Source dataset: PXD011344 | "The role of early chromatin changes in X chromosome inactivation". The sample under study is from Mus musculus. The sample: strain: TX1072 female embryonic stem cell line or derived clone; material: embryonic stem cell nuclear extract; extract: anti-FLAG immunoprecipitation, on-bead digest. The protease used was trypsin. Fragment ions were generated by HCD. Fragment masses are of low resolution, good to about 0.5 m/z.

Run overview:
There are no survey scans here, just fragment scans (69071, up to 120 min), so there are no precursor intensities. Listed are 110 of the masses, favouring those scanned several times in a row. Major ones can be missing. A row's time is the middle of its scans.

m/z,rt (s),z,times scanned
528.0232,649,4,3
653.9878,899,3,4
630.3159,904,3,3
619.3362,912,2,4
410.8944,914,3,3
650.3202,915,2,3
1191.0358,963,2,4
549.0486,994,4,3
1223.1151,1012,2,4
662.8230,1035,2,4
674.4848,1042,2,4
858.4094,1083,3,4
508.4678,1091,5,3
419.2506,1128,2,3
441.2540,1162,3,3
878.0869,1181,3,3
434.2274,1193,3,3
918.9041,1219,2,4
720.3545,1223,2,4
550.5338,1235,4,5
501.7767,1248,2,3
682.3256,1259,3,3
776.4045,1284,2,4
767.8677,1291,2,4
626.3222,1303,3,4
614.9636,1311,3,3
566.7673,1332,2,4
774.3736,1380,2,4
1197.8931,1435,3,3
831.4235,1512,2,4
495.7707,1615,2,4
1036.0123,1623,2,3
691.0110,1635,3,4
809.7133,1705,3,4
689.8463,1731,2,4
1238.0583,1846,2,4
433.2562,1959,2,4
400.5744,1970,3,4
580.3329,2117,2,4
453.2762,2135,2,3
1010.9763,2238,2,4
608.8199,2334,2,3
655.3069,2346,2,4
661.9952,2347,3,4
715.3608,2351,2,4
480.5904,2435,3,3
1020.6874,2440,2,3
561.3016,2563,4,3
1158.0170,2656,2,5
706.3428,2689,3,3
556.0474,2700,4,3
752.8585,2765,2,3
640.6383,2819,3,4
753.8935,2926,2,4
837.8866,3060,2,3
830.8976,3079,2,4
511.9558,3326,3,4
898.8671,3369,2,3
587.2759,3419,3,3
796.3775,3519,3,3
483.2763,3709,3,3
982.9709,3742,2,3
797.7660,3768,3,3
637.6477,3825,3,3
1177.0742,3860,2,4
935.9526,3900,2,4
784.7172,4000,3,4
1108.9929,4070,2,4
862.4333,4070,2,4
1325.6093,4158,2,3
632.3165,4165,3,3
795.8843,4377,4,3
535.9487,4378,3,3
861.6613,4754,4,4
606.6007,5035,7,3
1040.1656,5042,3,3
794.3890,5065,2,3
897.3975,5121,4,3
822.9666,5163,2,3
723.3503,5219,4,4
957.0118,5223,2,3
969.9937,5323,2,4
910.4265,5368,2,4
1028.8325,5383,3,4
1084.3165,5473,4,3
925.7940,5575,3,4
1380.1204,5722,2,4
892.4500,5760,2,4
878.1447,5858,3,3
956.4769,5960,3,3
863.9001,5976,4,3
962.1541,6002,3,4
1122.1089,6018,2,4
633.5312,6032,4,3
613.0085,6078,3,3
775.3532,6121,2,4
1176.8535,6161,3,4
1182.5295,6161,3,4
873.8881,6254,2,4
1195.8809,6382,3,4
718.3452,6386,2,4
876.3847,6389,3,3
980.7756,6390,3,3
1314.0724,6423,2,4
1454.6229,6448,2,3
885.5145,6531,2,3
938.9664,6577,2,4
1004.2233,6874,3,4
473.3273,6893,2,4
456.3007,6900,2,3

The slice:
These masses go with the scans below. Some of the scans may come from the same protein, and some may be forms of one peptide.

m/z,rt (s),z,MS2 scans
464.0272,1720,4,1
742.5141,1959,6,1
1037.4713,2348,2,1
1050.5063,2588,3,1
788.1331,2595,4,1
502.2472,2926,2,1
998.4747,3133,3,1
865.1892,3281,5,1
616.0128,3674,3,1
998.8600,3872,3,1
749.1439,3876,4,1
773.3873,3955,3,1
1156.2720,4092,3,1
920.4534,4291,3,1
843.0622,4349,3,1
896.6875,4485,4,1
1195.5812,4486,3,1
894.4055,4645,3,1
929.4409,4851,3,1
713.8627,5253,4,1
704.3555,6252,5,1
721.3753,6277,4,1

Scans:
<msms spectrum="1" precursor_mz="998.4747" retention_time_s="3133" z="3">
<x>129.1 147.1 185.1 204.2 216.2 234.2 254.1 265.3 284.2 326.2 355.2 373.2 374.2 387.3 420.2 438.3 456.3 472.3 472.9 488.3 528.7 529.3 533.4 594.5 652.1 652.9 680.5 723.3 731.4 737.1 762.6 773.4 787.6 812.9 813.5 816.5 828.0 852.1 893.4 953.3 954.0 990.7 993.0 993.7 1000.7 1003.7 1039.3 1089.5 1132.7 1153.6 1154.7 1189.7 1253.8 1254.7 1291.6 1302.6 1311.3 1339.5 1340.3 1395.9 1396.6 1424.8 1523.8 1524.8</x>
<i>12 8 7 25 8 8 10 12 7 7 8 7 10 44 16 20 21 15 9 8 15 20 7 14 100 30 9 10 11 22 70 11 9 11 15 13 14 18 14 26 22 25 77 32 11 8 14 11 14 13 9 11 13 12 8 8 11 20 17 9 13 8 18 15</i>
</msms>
Fragment matches: 147.1 y1 +K, 204.2 y2 +G, 374.2 y4 +GL, 488.3 y5 +N, 731.4 y7 +NE, 1089.5 y11, 1291.6 y13 +SD, 529.3 b4, 265.3 b4^2, 773.4 b6 +ED, 387.3 b6^2, 472.3 b8^2 +AV, 528.7 b9^2 +L, 594.5 b10^2 +M, 1302.6 b11 +D, 652.1 b11^2, 680.5 b12^2 +G, 737.1 b13^2 +L, 787.6 b14^2 +T, 852.1 b15^2 +E, 953.3 b17^2 +SD, 1003.7 b18^2 +T, 1039.3 b19^2 +A, 1253.8 b23^2, 1339.5 b25^2 +NG, 893.4 b25^3, 1395.9 b26^2 +L, 129.1 a1 or y1-18
Putative IDs:
  RRTDEDAVLMDGLTESDTASVNENGLGK | 0.99

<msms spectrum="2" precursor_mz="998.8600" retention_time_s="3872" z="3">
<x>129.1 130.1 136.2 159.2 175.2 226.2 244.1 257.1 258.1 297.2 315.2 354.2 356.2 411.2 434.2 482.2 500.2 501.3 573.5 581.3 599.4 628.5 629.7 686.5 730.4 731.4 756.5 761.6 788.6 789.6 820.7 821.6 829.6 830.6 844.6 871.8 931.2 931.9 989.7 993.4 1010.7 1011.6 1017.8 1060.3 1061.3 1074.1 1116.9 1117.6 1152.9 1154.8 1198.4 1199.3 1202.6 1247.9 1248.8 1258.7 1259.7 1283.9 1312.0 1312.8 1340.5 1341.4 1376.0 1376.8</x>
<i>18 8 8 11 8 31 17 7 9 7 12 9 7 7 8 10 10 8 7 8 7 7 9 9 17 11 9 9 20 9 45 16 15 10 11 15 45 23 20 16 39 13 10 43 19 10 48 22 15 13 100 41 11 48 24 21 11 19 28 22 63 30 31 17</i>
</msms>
Fragment matches: 1017.8 y9, 1258.7 y12 +GPS, 686.5 y13^2 +L, 871.8 y16^2 +QEL, 1010.7 y18^2 +YD, 1060.3 y19^2 +V, 1116.9 y20^2 +L, 1198.4 y21^2 +Y, 1247.9 y22^2 +V, 1312.0 y24^2 +GA, 1340.5 y25^2 +G, 1376.0 y26^2 +A, 244.1 b3 +GSV, 315.2 b4 +A, 500.2 b7 +GGA, 599.4 b8 +V, 129.1 y1-18, 756.5 y7-18, 226.2 b3-18, 297.2 b4-18, 354.2 b5-18, 411.2 b6-18, 482.2 b7-18, 581.3 b8-18 or y16^3, 136.2 Y immonium, 1259.7 y12 13C
Putative IDs:
  GSVAGGAVYLVYDQELLGPSDKSEAALRK as its M+1 isotope | 0.85

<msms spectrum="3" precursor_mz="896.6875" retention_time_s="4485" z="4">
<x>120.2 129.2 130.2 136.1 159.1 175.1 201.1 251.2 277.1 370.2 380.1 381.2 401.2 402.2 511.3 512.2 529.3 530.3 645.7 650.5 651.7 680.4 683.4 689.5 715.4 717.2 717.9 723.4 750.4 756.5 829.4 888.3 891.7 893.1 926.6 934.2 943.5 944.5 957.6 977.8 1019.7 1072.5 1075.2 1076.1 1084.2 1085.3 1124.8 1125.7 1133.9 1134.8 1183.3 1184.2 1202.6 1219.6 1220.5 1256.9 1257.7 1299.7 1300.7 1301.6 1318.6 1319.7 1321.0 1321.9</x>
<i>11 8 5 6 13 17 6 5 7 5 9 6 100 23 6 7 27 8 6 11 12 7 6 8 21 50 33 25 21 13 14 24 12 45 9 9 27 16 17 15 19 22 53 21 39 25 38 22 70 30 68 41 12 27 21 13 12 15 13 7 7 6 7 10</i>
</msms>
Fragment matches: 175.1 y1 +R, 401.2 y3 +PE, 201.1 y3^2, 529.3 y4 +Q, 715.4 y5 +W, 829.4 y6 +N, 943.5 y7 +N, 1072.5 y8 +E, 1219.6 y9 +F, 1318.6 y10 +V, 651.7 b18^3, 689.5 b19^3 +L, 1084.2 b20^2 +T, 723.4 b20^3, 1133.9 b21^2 +V, 1183.3 b22^2 +V, 1256.9 b23^2 +F, 1321.0 b24^2 +E, 511.3 y4-18, 512.2 y4-17, 1202.6 y9-17, 370.2 b5-17, 680.4 b7-17, 1075.2 b20-18^2, 1124.8 b21-18^2, 120.2 F immonium, 136.1 Y immonium, 159.1 W immonium, 402.2 y3 13C, 530.3 y4 13C, 944.5 y7 13C, 1220.5 y9 13C, 1319.7 y10 13C
Putative IDs:
  GSNGAFYKGFIKDVHEDSLTVVFENNWQPER | 0.90

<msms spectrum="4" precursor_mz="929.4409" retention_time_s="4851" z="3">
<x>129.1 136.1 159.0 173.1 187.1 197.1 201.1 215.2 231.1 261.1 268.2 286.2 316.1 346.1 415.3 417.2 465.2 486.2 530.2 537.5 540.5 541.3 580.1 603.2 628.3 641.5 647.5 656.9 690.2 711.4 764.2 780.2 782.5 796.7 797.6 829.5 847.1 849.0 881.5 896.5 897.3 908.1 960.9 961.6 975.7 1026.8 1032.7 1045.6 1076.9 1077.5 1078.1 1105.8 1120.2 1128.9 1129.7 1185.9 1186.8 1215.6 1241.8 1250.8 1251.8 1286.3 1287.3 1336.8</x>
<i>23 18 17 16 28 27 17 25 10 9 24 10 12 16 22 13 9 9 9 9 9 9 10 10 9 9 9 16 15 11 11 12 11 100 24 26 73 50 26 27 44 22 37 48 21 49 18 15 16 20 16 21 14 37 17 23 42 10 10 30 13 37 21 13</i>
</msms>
Fragment matches: 881.5 y7, 796.7 y14^2, 847.1 y15^2 +T, 896.5 y16^2 +V, 960.9 y17^2 +E, 1026.8 y18^2 +M, 1077.5 y19^2 +T, 1128.9 y20^2 +C, 1185.9 y21^2 +D, 1250.8 y22^2 +E, 1286.3 y23^2 +A, 1336.8 y24^2 +T, 215.2 b2 +IT, 286.2 b3 +A, 415.3 b4 +E, 530.2 b5 +D, 129.1 y1-18, 197.1 b2-18, 268.2 b3-18, 187.1 a2
Putative IDs:
  ITAEDCTMEVTPGAEIQDGRFNLFK as its M+1 isotope | 0.55
  ITAEDCTMEVTPGAEIQ(+0.98)DGRFNLFK | 0.25
The extra dalton could be deamidation or an isotope peak.

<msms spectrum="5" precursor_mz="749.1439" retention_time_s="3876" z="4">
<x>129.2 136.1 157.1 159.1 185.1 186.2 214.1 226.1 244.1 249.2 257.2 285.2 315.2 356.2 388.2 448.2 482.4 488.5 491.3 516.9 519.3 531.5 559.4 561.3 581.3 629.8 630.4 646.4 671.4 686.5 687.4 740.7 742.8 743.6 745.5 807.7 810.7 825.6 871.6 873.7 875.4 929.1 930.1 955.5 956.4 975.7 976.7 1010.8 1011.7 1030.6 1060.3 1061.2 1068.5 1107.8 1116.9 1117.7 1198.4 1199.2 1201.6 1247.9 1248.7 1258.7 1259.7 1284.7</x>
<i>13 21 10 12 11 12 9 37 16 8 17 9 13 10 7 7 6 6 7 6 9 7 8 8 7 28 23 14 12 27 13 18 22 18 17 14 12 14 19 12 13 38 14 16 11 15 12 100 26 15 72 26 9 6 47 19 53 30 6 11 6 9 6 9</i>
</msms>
Fragment matches: 388.2 y7^2, 1201.6 y11, 1258.7 y12 +G, 686.5 y13^2 +L, 742.8 y14^2 +L, 807.7 y15^2 +E, 871.6 y16^2 +Q, 929.1 y17^2 +D, 1010.8 y18^2 +Y, 1060.3 y19^2 +V, 1116.9 y20^2 +L, 1198.4 y21^2 +Y, 1247.9 y22^2 +V, 244.1 b3 +GSV, 315.2 b4 +A, 875.4 b10, 129.2 y1-18, 285.2 y2-18, 1107.8 y20-18^2, 226.1 b3-18, 482.4 b7-18, 136.1 Y immonium, 1259.7 y12 13C
Putative IDs:
  GSVAGGAVYLVYDQELLGPSDKSEAALRK | 0.99

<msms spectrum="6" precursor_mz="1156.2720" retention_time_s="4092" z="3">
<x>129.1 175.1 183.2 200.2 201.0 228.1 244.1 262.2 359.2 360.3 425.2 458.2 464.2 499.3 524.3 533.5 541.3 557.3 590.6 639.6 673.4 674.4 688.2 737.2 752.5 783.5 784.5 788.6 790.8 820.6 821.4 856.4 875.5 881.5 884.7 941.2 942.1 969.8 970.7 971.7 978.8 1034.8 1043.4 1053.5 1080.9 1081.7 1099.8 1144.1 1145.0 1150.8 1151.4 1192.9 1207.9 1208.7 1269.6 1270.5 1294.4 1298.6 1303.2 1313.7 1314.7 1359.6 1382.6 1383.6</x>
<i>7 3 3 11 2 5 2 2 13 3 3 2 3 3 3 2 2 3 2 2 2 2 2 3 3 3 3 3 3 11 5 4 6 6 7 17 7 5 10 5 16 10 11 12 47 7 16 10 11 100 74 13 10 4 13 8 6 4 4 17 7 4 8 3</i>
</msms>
Fragment matches: 175.1 y1 +R, 262.2 y2 +S, 425.2 y3 +Y, 524.3 y4 +V, 752.5 y6 +VE, 881.5 y7 +E, 1053.5 y9 +GD, 1269.6 y11 +SE, 1382.6 y12 +I, 820.6 y14^2 +KE, 884.7 y15^2 +K, 941.2 y16^2 +I, 1144.1 y20^2, 1192.9 y21^2 +P, 1080.9 y28^3, 228.1 b2 +QV, 970.7 b8, 639.6 b11^2 +LPP, 978.8 b17^2, 1043.4 b18^2 +E, 1099.8 b19^2 +I, 1207.9 b21^2 +SE, 244.1 y2-18, 200.2 a2, 971.7 b8 13C, 1270.5 y11 13C, 1383.6 y12 13C
Putative IDs:
  QVPFNEVRLPPPPDIKKEISEGDEVEVYSR | 0.99

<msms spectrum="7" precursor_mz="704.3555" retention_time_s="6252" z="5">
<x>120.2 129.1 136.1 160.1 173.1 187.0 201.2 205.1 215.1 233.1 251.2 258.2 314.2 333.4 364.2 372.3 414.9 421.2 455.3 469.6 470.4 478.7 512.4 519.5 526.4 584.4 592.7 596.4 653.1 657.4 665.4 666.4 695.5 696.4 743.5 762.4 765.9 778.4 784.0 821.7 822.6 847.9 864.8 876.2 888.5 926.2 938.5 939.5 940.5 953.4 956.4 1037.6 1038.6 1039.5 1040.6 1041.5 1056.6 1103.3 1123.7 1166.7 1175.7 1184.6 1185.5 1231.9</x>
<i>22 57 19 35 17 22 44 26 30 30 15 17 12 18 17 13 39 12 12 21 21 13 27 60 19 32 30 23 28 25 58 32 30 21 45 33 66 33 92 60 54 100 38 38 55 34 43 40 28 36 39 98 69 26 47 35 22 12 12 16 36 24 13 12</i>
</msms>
Fragment matches: 512.4 y4, 1037.6 y9, 519.5 y9^2, 1184.6 y10 +F, 592.7 y10^2, 876.2 y15^2, 584.4 y15^3, 1123.7 y19^2, 784.0 y20^3 +C, 1231.9 y21^2 +L, 821.7 y21^3, 864.8 y22^3 +E, 888.5 y23^3 +A, 233.1 b2 +MT, 596.4 b5 +LLH, 743.5 b6 +F, 372.3 b6^2, 1056.6 b9 +LAE, 665.4 b17^3, 129.1 y1-18, 258.2 y2-18, 215.1 b2-18, 205.1 a2, 120.2 F immonium, 1038.6 y9 13C, 1185.5 y10 13C
Putative IDs:
  MTLLHFLAELCENDHPEVLKFPDELAHVEK | 0.99

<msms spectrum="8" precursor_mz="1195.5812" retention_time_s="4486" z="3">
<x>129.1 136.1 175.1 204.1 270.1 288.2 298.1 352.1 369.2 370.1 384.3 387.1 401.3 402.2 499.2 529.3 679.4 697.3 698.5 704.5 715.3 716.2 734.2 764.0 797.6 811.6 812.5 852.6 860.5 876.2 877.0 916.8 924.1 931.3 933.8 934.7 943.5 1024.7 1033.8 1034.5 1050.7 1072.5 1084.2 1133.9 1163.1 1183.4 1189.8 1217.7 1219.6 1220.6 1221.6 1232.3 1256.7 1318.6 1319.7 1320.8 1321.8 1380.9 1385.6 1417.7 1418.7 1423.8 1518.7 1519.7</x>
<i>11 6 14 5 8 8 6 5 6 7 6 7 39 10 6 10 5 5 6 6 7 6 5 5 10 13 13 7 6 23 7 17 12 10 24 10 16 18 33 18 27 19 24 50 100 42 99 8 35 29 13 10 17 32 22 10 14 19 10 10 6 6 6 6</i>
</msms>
Fragment matches: 175.1 y1 +R, 401.3 y3 +PE, 529.3 y4 +Q, 715.3 y5 +W, 943.5 y7 +NN, 1072.5 y8 +E, 1219.6 y9 +F, 1318.6 y10 +V, 1417.7 y11 +V, 1518.7 y12 +T, 1050.7 y17^2, 852.6 y21^3, 387.1 b5, 697.3 b7 +FY, 1385.6 b13, 811.6 b15^2 +VH, 876.2 b16^2 +E, 933.8 b17^2 +D, 1033.8 b19^2 +SL, 1084.2 b20^2 +T, 1133.9 b21^2 +V, 1183.4 b22^2 +V, 1256.7 b23^2 +F, 384.3 y3-17, 698.5 y5-17, 298.1 b4-18, 369.2 b5-18, 370.1 b5-17, 679.4 b7-18, 1024.7 b19-18^2, 288.2 a4, 136.1 Y immonium, 402.2 y3 13C, 1220.6 y9 13C, 1319.7 y10 13C, 1418.7 y11 13C
Putative IDs:
  GSNGAFYKGFIKDVHEDSLTVVFENNWQPER as its M+1 isotope | 0.90

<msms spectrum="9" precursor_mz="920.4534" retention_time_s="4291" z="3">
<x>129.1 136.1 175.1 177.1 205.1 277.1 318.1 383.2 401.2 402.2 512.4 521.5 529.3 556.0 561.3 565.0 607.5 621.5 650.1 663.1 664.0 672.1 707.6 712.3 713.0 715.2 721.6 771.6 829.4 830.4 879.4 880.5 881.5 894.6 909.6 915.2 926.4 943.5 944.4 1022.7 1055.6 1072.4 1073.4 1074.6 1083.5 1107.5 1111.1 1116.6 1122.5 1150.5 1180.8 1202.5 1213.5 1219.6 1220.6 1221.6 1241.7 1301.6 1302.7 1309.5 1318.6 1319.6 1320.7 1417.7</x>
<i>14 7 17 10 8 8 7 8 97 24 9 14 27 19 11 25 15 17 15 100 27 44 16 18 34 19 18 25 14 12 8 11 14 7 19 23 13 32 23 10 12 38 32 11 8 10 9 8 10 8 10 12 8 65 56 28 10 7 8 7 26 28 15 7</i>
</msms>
Relative to scan 3, the neutral mass is about 824.38 Da lighter. The peaks in common include that scan's y3, y4, y5, y6, y7, y8, y9 and y10. Shifted by that mass, divided by the ion's charge: that scan's b20^2 to 672.1 (b12^2 here), b21^2 to 721.6 (b13^2 here).
Fragment matches: 175.1 y1 +R, 401.2 y3 +PE, 529.3 y4 +Q, 715.2 y5 +W, 829.4 y6 +N, 943.5 y7 +N, 1072.4 y8 +E, 1219.6 y9 +F, 1318.6 y10 +V, 1417.7 y11 +V, 205.1 b2 +GF, 318.1 b3 +I, 561.3 b5 +KD, 521.5 b9^2, 565.0 b10^2 +S, 1241.7 b11 +L, 621.5 b11^2, 672.1 b12^2 +T, 721.6 b13^2 +V, 383.2 y3-18, 1202.5 y9-17, 1301.6 y10-17, 663.1 b12-18^2, 712.3 b13-18^2, 177.1 a2, 926.4 b8 or y7-17, 402.2 y3 13C, 944.4 y7 13C, 1073.4 y8 13C, 1220.6 y9 13C
Putative IDs:
  GFIKDVHEDSLTVVFENNWQPER | 0.99

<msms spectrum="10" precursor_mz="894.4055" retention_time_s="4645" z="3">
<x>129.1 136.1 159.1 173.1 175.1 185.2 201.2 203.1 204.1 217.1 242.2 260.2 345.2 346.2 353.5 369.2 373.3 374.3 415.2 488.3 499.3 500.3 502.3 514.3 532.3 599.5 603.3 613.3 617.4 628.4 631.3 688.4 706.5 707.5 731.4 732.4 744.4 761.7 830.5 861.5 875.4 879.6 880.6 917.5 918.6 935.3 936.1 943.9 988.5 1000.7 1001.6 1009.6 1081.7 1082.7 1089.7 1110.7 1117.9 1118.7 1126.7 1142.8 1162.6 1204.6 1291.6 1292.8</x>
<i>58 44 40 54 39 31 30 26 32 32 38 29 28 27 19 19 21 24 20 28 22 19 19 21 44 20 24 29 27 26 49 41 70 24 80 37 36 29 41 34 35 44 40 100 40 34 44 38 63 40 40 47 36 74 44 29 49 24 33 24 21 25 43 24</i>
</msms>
Compared with scan 1, the neutral mass is about 312.21 Da lighter. Recurring here: scan 1's y2, y4, y5, y7, y11 and y13. Moved by the same mass: scan 1's b4 to 217.1 (b2 here).
Fragment matches: 204.1 y2 +GK, 159.1 y3^2 +L, 374.3 y4 +G, 488.3 y5 +N, 617.4 y6 +E, 731.4 y7 +N, 830.5 y8 +V, 917.5 y9 +S, 988.5 y10 +A, 1089.7 y11 +T, 1204.6 y12 +D, 1291.6 y13 +S, 761.7 y15^2 +TE, 217.1 b2 +TD, 532.3 b5 +EDA, 631.3 b6 +V, 744.4 b7 +L, 875.4 b8 +M, 129.1 y1-18, 514.3 b5-18, 613.3 b6-18, 603.3 a6 or y12^2, 732.4 y7 13C, 918.6 y9 13C, 1292.8 y13 13C
Putative IDs:
  TDEDAVLMDGLTESDTASVNENGLGK | 0.99

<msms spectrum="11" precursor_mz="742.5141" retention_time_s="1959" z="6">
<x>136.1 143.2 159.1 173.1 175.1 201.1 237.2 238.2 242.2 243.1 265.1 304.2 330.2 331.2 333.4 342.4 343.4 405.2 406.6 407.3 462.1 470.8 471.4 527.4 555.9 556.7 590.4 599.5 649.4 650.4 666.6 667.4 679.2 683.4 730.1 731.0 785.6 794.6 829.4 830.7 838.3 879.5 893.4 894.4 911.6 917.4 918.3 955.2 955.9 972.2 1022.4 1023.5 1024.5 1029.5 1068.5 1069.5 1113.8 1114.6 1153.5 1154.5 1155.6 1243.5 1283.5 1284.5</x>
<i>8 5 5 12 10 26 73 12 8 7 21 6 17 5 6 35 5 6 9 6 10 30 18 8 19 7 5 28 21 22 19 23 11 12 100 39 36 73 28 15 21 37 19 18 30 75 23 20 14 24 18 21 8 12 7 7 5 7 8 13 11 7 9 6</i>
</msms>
Fragment matches: no ion series assigned
Putative IDs: no reliable match

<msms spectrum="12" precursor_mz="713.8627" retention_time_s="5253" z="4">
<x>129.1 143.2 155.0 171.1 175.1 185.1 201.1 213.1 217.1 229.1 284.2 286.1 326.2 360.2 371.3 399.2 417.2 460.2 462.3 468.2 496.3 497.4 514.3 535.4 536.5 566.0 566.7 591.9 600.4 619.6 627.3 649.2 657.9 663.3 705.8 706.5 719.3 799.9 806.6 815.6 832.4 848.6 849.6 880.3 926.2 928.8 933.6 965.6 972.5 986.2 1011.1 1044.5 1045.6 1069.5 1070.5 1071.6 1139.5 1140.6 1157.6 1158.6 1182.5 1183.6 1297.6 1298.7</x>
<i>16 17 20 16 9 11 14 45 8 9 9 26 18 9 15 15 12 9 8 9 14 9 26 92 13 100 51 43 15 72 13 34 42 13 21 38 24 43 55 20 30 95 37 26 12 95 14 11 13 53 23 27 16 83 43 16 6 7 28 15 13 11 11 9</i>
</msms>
Fragment matches: 175.1 y1 +R, 462.3 y4 +SSL, 972.5 y9, 1069.5 y10 +P, 535.4 y10^2, 1182.5 y11 +L, 591.9 y11^2, 1297.6 y12 +D, 705.8 y13^2 +I, 799.9 y15^2 +GM, 848.6 y16^2 +P, 566.0 y16^3, 1011.1 y19^2 +PDL, 371.3 b3 +EKL, 719.3 b6 +SNF, 360.2 b6^2, 832.4 b7 +L, 1044.5 b9 +PD, 1157.6 b10 +L, 1140.6 b10-17, 1045.6 b9 13C, 1070.5 y10 13C, 1158.6 b10 13C, 1183.6 y11 13C, 1298.7 y12 13C
Putative IDs:
  EKLSNFLPDLPGMIDLPGSHDNSSLR | 0.99

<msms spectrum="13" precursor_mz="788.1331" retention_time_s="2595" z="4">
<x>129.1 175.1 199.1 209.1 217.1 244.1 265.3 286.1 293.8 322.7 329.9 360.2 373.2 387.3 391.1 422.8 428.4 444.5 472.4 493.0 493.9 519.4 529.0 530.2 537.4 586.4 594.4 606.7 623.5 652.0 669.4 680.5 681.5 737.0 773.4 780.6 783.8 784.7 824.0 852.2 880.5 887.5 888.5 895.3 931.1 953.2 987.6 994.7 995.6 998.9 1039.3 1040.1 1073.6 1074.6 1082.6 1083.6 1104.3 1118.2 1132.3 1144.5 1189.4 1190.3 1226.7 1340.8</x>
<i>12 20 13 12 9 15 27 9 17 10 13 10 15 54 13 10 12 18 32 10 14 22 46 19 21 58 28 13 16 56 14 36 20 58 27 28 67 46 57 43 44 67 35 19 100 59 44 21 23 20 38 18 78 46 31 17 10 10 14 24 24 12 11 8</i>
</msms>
Relative to scan 1, this peptide measures about 156.10 Da heavier. The peaks in common include that scan's b9^2, b10^2, b11^2, b12^2, b13^2, b15^2, b17^2 and b19^2. Moved by the same mass: that scan's y2 to 360.2 (y3 here), y7 to 887.5 (y8 here).
Fragment matches: 175.1 y1 +R, 360.2 y3 +GK, 322.7 y6^2 +NGL, 887.5 y8 +NE, 444.5 y8^2, 493.9 y9^2 +V, 1073.6 y10 +S, 537.4 y10^2, 1144.5 y11 +A, 623.5 y12^2 +T, 1104.3 y21^2, 265.3 b4^2, 329.9 b5^2 +E, 422.8 b7^2 +DA, 472.4 b8^2 +V, 529.0 b9^2 +L, 594.4 b10^2 +M, 652.0 b11^2 +D, 680.5 b12^2 +G, 737.0 b13^2 +L, 852.2 b15^2 +TE, 953.2 b17^2 +SD, 669.4 b18^3 +T, 1039.3 b19^2 +A, 1082.6 b20^2 +S, 1132.3 b21^2 +V, 931.1 b26^3, 286.1 y2-17, 994.7 b18-18^2, 129.1 a1, 387.3 b6^2 or y7^2, 773.4 y7 or b6, 1189.4 y23^2 or b22^2, 783.8 precursor-18^4, 888.5 y8 13C, 1074.6 y10 13C
Putative IDs:
  RRTDEDAVLMDGLTESDTASVNENGLGKR | 0.99

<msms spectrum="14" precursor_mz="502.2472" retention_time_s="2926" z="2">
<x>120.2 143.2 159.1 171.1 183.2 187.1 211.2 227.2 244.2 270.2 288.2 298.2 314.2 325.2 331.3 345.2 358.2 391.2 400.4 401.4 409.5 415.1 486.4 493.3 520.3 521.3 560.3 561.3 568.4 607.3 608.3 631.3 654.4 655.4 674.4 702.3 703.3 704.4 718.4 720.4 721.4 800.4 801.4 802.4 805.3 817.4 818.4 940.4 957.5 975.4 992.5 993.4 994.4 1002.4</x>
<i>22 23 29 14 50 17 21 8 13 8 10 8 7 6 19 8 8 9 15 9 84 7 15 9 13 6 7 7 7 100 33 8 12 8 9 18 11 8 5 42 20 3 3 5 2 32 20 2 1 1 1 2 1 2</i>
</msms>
Fragment matches: 391.2 y3 +LCR, 520.3 y4 +E, 607.3 y5 +S, 720.4 y6 +L, 817.4 y7 +P, 409.5 y7^2, 187.1 b2 +DA, 702.3 y6-18, 800.4 y7-17, 400.4 y7-18^2, 159.1 a2, 801.4 a8, 493.3 precursor-18^2, 521.3 y4 13C, 608.3 y5 13C, 721.4 y6 13C, 818.4 y7 13C
Putative IDs:
  DAPLSELCR | 0.98

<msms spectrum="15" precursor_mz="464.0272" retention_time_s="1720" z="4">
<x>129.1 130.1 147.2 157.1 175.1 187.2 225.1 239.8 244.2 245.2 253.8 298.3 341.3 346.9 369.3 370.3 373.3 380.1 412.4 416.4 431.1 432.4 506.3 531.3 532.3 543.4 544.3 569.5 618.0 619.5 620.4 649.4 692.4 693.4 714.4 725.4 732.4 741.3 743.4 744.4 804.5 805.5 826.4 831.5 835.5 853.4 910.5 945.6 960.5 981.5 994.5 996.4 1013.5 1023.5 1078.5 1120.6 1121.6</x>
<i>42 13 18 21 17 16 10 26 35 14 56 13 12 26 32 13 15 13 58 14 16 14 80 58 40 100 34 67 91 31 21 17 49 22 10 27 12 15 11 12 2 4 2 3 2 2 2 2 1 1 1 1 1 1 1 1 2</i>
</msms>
Fragment matches: 175.1 y1 +R, 543.4 y5, 569.5 y10^2, 380.1 y10^3, 618.0 y11^2 +P, 412.4 y11^3, 743.4 y13^2 +HL, 369.3 b3 +RVI, 506.3 b4 +H, 253.8 b4^2, 619.5 b5 +L, 531.3 b14^3, 157.1 y1-18, 129.1 a1, 341.3 a3, 744.4 b13-17^2 or b13-18^2, 544.3 y5 13C
Putative IDs:
  RVIHLPPLIRDPPSSR | 0.98

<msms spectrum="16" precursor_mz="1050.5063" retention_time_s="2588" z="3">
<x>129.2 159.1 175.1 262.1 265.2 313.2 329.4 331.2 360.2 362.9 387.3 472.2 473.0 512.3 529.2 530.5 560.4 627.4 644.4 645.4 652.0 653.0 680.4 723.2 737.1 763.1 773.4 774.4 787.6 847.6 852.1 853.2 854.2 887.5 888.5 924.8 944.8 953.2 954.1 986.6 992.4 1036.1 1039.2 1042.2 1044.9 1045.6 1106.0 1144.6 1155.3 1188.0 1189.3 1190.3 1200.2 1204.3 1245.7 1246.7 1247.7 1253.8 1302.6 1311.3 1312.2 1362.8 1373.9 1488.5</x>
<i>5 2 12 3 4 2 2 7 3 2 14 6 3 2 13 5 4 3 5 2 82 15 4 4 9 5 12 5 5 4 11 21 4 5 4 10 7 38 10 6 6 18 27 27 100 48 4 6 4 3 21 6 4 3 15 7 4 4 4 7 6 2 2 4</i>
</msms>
Same neutral mass as scan 13, in a different charge state and at about the same time. Recurring here: that scan's b13^2, b15^2, b17^2, b19^2, y1, y3, y8 and y11.
Fragment matches: 175.1 y1 +R, 360.2 y3 +GK, 530.5 y5 +GL, 644.4 y6 +N, 887.5 y8 +NE, 986.6 y9 +V, 1144.6 y11 +AS, 1245.7 y12 +T, 1311.3 y25^2, 313.2 b2 +RR, 529.2 b4 +TD, 265.2 b4^2, 472.2 b8^2, 1302.6 b11 +LMD, 652.0 b11^2, 680.4 b12^2 +G, 737.1 b13^2 +L, 852.1 b15^2 +TE, 953.2 b17^2 +SD, 1039.2 b19^2 +TA, 1253.8 b23^2, 627.4 y6-17, 129.2 a1, 387.3 b6^2 or y7^2, 773.4 y7 or b6, 924.8 y18^2 or b26-18^3, 1189.3 y23^2 or b22^2, 1044.9 precursor-18^3, 645.4 y6 13C
Putative IDs:
  RRTDEDAVLMDGLTESDTASVNENGLGKR | 0.99

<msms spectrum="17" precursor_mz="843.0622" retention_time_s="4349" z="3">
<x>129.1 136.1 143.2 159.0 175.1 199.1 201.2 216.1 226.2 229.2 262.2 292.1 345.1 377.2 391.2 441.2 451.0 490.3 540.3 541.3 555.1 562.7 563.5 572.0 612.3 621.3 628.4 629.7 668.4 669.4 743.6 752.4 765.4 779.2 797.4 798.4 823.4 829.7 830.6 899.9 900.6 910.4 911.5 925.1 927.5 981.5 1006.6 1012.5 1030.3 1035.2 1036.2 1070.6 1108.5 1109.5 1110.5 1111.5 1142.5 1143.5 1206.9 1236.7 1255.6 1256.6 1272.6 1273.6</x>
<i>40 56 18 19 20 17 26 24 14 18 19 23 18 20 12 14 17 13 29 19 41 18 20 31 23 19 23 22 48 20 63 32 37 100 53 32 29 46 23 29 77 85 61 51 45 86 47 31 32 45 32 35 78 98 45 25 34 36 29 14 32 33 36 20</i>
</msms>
Fragment matches: 175.1 y1 +R, 262.2 y2 +S, 391.2 y3 +E, 490.3 y4 +V, 621.3 y5 +M, 752.4 y6 +M, 823.4 y7 +A, 910.4 y8 +S, 981.5 y9 +A, 1109.5 y10 +Q, 1272.6 y11 +Y, 1142.5 b10, 572.0 b10^2, 1255.6 b11 +L, 136.1 Y immonium, 911.5 y8 13C, 1110.5 y10 13C, 1273.6 y11 13C
Putative IDs:
  GFNTDHQTQLLYQASAMMVESR | 0.99

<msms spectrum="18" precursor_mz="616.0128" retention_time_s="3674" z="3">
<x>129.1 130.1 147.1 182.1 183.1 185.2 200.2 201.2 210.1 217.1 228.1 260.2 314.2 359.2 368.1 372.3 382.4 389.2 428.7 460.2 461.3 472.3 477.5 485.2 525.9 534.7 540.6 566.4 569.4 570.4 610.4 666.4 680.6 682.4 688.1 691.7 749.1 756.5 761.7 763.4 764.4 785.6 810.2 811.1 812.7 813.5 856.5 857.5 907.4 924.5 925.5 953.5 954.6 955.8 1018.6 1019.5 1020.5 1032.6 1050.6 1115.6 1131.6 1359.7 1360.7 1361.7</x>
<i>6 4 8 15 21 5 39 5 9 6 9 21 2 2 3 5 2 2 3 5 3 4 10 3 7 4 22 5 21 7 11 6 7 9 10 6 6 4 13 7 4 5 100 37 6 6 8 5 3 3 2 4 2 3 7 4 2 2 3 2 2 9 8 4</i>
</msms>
Compared with scan 6, the neutral mass is about 1620.78 Da lighter. The peaks in common include scan 6's b2. Moved by the same mass, divided by the ion's charge: scan 6's y21^2 to 382.4 (y7^2 here), y28^3 to 540.6 (y14^3 here).
Fragment matches: 147.1 y1 +K, 260.2 y2 +I, 569.4 y5 +PPD, 666.4 y6 +P, 763.4 y7 +P, 382.4 y7^2, 1032.6 y9 +RL, 1131.6 y10 +V, 566.4 y10^2, 761.7 y13^2 +FNE, 810.2 y14^2 +P, 540.6 y14^3, 228.1 b2 +QV, 129.1 y1-18, 210.1 b2-18, 953.5 b8-17, 477.5 b8-17^2, 200.2 a2, 688.1 y12^2 or b12^2, 610.4 precursor-18^3, 570.4 y5 13C, 764.4 y7 13C, 954.6 b8-17 13C
Putative IDs:
  QVPFNEVRLPPPPDIK | 0.99

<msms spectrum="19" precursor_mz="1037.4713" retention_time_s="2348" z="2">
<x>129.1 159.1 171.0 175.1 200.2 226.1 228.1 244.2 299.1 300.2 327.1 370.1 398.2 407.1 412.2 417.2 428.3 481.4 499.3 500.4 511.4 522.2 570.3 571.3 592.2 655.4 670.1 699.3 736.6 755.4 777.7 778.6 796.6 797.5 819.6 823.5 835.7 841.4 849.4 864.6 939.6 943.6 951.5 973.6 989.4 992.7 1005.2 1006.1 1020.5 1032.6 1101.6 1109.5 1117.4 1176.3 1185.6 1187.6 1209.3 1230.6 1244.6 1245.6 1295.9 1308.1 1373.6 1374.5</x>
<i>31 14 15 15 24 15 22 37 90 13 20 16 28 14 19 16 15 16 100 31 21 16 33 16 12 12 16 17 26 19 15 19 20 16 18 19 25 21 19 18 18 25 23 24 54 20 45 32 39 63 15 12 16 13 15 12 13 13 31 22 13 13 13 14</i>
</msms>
Fragment matches: 244.2 y2 +PK, 499.3 y5 +PGT, 570.3 y6 +A, 699.3 y7 +E, 1187.6 y11, 1244.6 y12 +G, 1373.6 y13 +E, 171.0 b2 +VA, 299.1 b3 +Q, 398.2 b4 +V, 511.4 b5 +L, 129.1 y1-18, 226.1 y2-18, 481.4 y5-18, 943.6 y9 or y18-18^2, 500.4 y5 13C, 571.3 y6 13C, 1245.6 y12 13C
Putative IDs:
  VAQVLSCEGEDEDEAPGTPK | 0.99

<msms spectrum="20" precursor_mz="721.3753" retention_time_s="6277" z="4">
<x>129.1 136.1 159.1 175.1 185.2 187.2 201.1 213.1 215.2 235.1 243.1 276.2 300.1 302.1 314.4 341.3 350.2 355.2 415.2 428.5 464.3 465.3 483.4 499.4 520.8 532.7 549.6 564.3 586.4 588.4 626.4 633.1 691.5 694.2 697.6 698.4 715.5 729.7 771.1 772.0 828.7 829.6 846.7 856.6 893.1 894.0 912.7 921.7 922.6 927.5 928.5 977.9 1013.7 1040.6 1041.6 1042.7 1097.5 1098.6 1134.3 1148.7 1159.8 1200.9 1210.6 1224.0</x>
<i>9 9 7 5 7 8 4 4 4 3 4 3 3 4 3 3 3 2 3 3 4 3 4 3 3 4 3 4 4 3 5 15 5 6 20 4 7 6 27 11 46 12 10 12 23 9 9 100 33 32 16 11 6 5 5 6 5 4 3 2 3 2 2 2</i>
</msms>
Fragment matches: 175.1 y1 +R, 483.4 y7^2, 633.1 y10^2 +SLV, 697.6 y11^2 +E, 771.1 y12^2 +F, 828.7 y13^2 +D, 893.1 y14^2 +E, 921.7 y15^2 +G, 977.9 y16^2 +L, 1013.7 y17^2 +A, 213.1 b2 +LV, 564.3 b5 +LHT, 856.6 b7 +YE, 927.5 b8 +A, 464.3 b8^2, 1040.6 b9 +L, 520.8 b9^2, 1097.5 b10 +G, 912.7 y15-18^2, 185.2 a2, 136.1 Y immonium, 928.5 b8 13C, 1098.6 b10 13C
Putative IDs:
  LVLHTYEALGEDFESLVREYTQLR as its M+1 isotope | 0.99

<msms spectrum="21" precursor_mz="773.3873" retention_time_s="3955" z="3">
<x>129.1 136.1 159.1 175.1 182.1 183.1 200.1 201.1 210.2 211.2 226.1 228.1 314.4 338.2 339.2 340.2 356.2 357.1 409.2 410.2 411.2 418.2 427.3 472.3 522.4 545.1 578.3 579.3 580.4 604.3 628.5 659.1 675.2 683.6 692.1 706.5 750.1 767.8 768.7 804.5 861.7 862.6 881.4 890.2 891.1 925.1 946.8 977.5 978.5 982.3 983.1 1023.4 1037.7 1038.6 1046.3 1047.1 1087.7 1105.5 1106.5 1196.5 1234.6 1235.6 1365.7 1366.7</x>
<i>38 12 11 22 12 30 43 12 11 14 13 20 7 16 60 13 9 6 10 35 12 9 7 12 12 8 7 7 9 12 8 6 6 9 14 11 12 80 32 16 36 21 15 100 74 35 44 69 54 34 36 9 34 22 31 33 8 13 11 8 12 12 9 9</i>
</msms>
Fragment matches: 175.1 y1 +R, 418.2 y4 +GAD, 604.3 y5 +W, 977.5 y8 +PLY, 1105.5 y9 +K, 1234.6 y10 +E, 1365.7 y11 +M, 683.6 y11^2, 861.7 y14^2 +PQM, 890.2 y15^2 +G, 946.8 y16^2 +L, 982.3 y17^2 +A, 1046.3 y18^2 +Q, 228.1 b2 +QV, 356.2 b3 +Q, 427.3 b4 +A, 1087.7 y9-18, 211.2 b2-17, 338.2 b3-18, 339.2 b3-17, 409.2 b4-18, 410.2 b4-17, 522.4 b5-18, 579.3 b6-18, 580.4 b6-17, 1196.5 b11-17, 200.1 a2, 804.5 b8-18 or y13-17^2, 136.1 Y immonium, 159.1 W immonium, 411.2 b4-17 13C, 978.5 y8 13C, 1106.5 y9 13C, 1366.7 y11 13C
Putative IDs:
  QVQALGPQMMEKPLYWGADR | 0.99

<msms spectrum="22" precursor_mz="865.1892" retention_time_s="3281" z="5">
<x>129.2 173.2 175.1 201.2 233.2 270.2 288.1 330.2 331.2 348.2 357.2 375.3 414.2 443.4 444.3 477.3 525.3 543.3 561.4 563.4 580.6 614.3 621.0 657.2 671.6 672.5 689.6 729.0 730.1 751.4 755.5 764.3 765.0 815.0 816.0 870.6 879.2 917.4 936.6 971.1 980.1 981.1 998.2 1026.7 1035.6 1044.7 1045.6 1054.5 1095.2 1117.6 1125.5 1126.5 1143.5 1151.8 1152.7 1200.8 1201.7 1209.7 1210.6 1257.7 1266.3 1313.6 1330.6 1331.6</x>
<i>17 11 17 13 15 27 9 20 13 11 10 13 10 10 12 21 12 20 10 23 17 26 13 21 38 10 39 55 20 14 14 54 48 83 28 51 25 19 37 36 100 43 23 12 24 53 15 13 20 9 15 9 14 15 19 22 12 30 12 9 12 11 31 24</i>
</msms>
Fragment matches: 477.3 y4, 614.3 y5 +H, 751.4 y6 +H, 1054.5 y9 +SES, 1125.5 y10 +A, 563.4 y10^2, 621.0 y11^2 +D, 671.6 y12^2 +T, 729.0 y13^2 +D, 764.3 y14^2 +A, 815.0 y15^2 +T, 936.6 y17^2 +DQ, 980.1 y18^2 +S, 1044.7 y19^2 +E, 1095.2 y20^2 +T, 1209.7 y22^2 +DN, 1266.3 y23^2 +L, 998.2 y27^3, 288.1 b3 +SSI, 375.3 b4 +S, 561.4 b6 +SV, 917.4 b9 +LKD, 270.2 b3-18, 357.2 b4-18, 444.3 b5-18, 543.3 b6-18, 175.1 y1 or b2, 1313.6 b13-18 or y24-18^2, 1126.5 y10 13C
Putative IDs:
  SSISSVLKDPDSN(+0.98)PYSLLDNTESDQTADTDASESHHSTNR | 0.30
  SSISSVLKDPDSNPYSLLDNTESDQ(+0.98)TADTDASESHHSTNR | 0.25
  SSISSVLKDPDSNPYSLLDNTESDQTADTDASESHHSTNR as its M+1 isotope | 0.20
  SSISSVLKDPDSNPYSLLDN(+0.98)TESDQTADTDASESHHSTNR | 0.15

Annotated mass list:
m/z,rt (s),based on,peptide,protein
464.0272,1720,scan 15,RVIHLPPLIRDPPSSR,Ildr1
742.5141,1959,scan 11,unlabelled,-
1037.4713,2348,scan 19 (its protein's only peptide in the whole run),VAQVLSCEGEDEDEAPGTPK,Lig1 (rests on one peptide)
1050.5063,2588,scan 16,RRTDEDAVLMDGLTESDTASVNENGLGKR,a variant or close relative of Fxr1
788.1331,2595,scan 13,RRTDEDAVLMDGLTESDTASVNENGLGKR,a variant or close relative of Fxr1
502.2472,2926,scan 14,DAPLSELCR,Tent4b
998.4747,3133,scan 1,RRTDEDAVLMDGLTESDTASVNENGLGK,a variant or close relative of Fxr1
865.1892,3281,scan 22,SSISSVLKDPDSN(+0.98)PYSLLDNTESDQTADTDASESHHSTNR (modification uncertain),Fxr1
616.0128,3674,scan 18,QVPFNEVRLPPPPDIK,Fxr1
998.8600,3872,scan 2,GSVAGGAVYLVYDQELLGPSDKSEAALRK as its M+1 isotope,Micos13
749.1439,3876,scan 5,GSVAGGAVYLVYDQELLGPSDKSEAALRK,Micos13
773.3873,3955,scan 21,QVQALGPQMMEKPLYWGADR,Ildr1
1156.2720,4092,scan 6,QVPFNEVRLPPPPDIKKEISEGDEVEVYSR,Fxr1
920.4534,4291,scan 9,GFIKDVHEDSLTVVFENNWQPER,Fxr1
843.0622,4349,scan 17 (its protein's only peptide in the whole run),GFNTDHQTQLLYQASAMMVESR,Rad51 (rests on one peptide)
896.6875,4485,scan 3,GSNGAFYKGFIKDVHEDSLTVVFENNWQPER,Fxr1
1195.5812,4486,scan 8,GSNGAFYKGFIKDVHEDSLTVVFENNWQPER as its M+1 isotope,Fxr1
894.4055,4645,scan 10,TDEDAVLMDGLTESDTASVNENGLGK,a variant or close relative of Fxr1
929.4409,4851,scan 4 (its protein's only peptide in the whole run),ITAEDCTMEVTPGAEIQDGRFNLFK as its M+1 isotope (uncertain),"Fip1l1 (or a close relative), if the peptide is right (rests on one peptide)"
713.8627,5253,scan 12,EKLSNFLPDLPGMIDLPGSHDNSSLR,Med19
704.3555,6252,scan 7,MTLLHFLAELCENDHPEVLKFPDELAHVEK,Diaph1
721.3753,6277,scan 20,LVLHTYEALGEDFESLVREYTQLR as its M+1 isotope,Haus4

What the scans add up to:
- Scans 1, 3, 6, 8, 9, 10, 13, 16, 18 and 22: 8 peptides of RNA-binding protein FXR1 (Fxr1, Q61584) or of its close relatives.
- Scans 15 and 21: 2 peptides of Immunoglobulin-like domain-containing receptor 1 (Ildr1, Q8CBR1). These scans cover residues 224-243 and 328-343 of its 537 residues.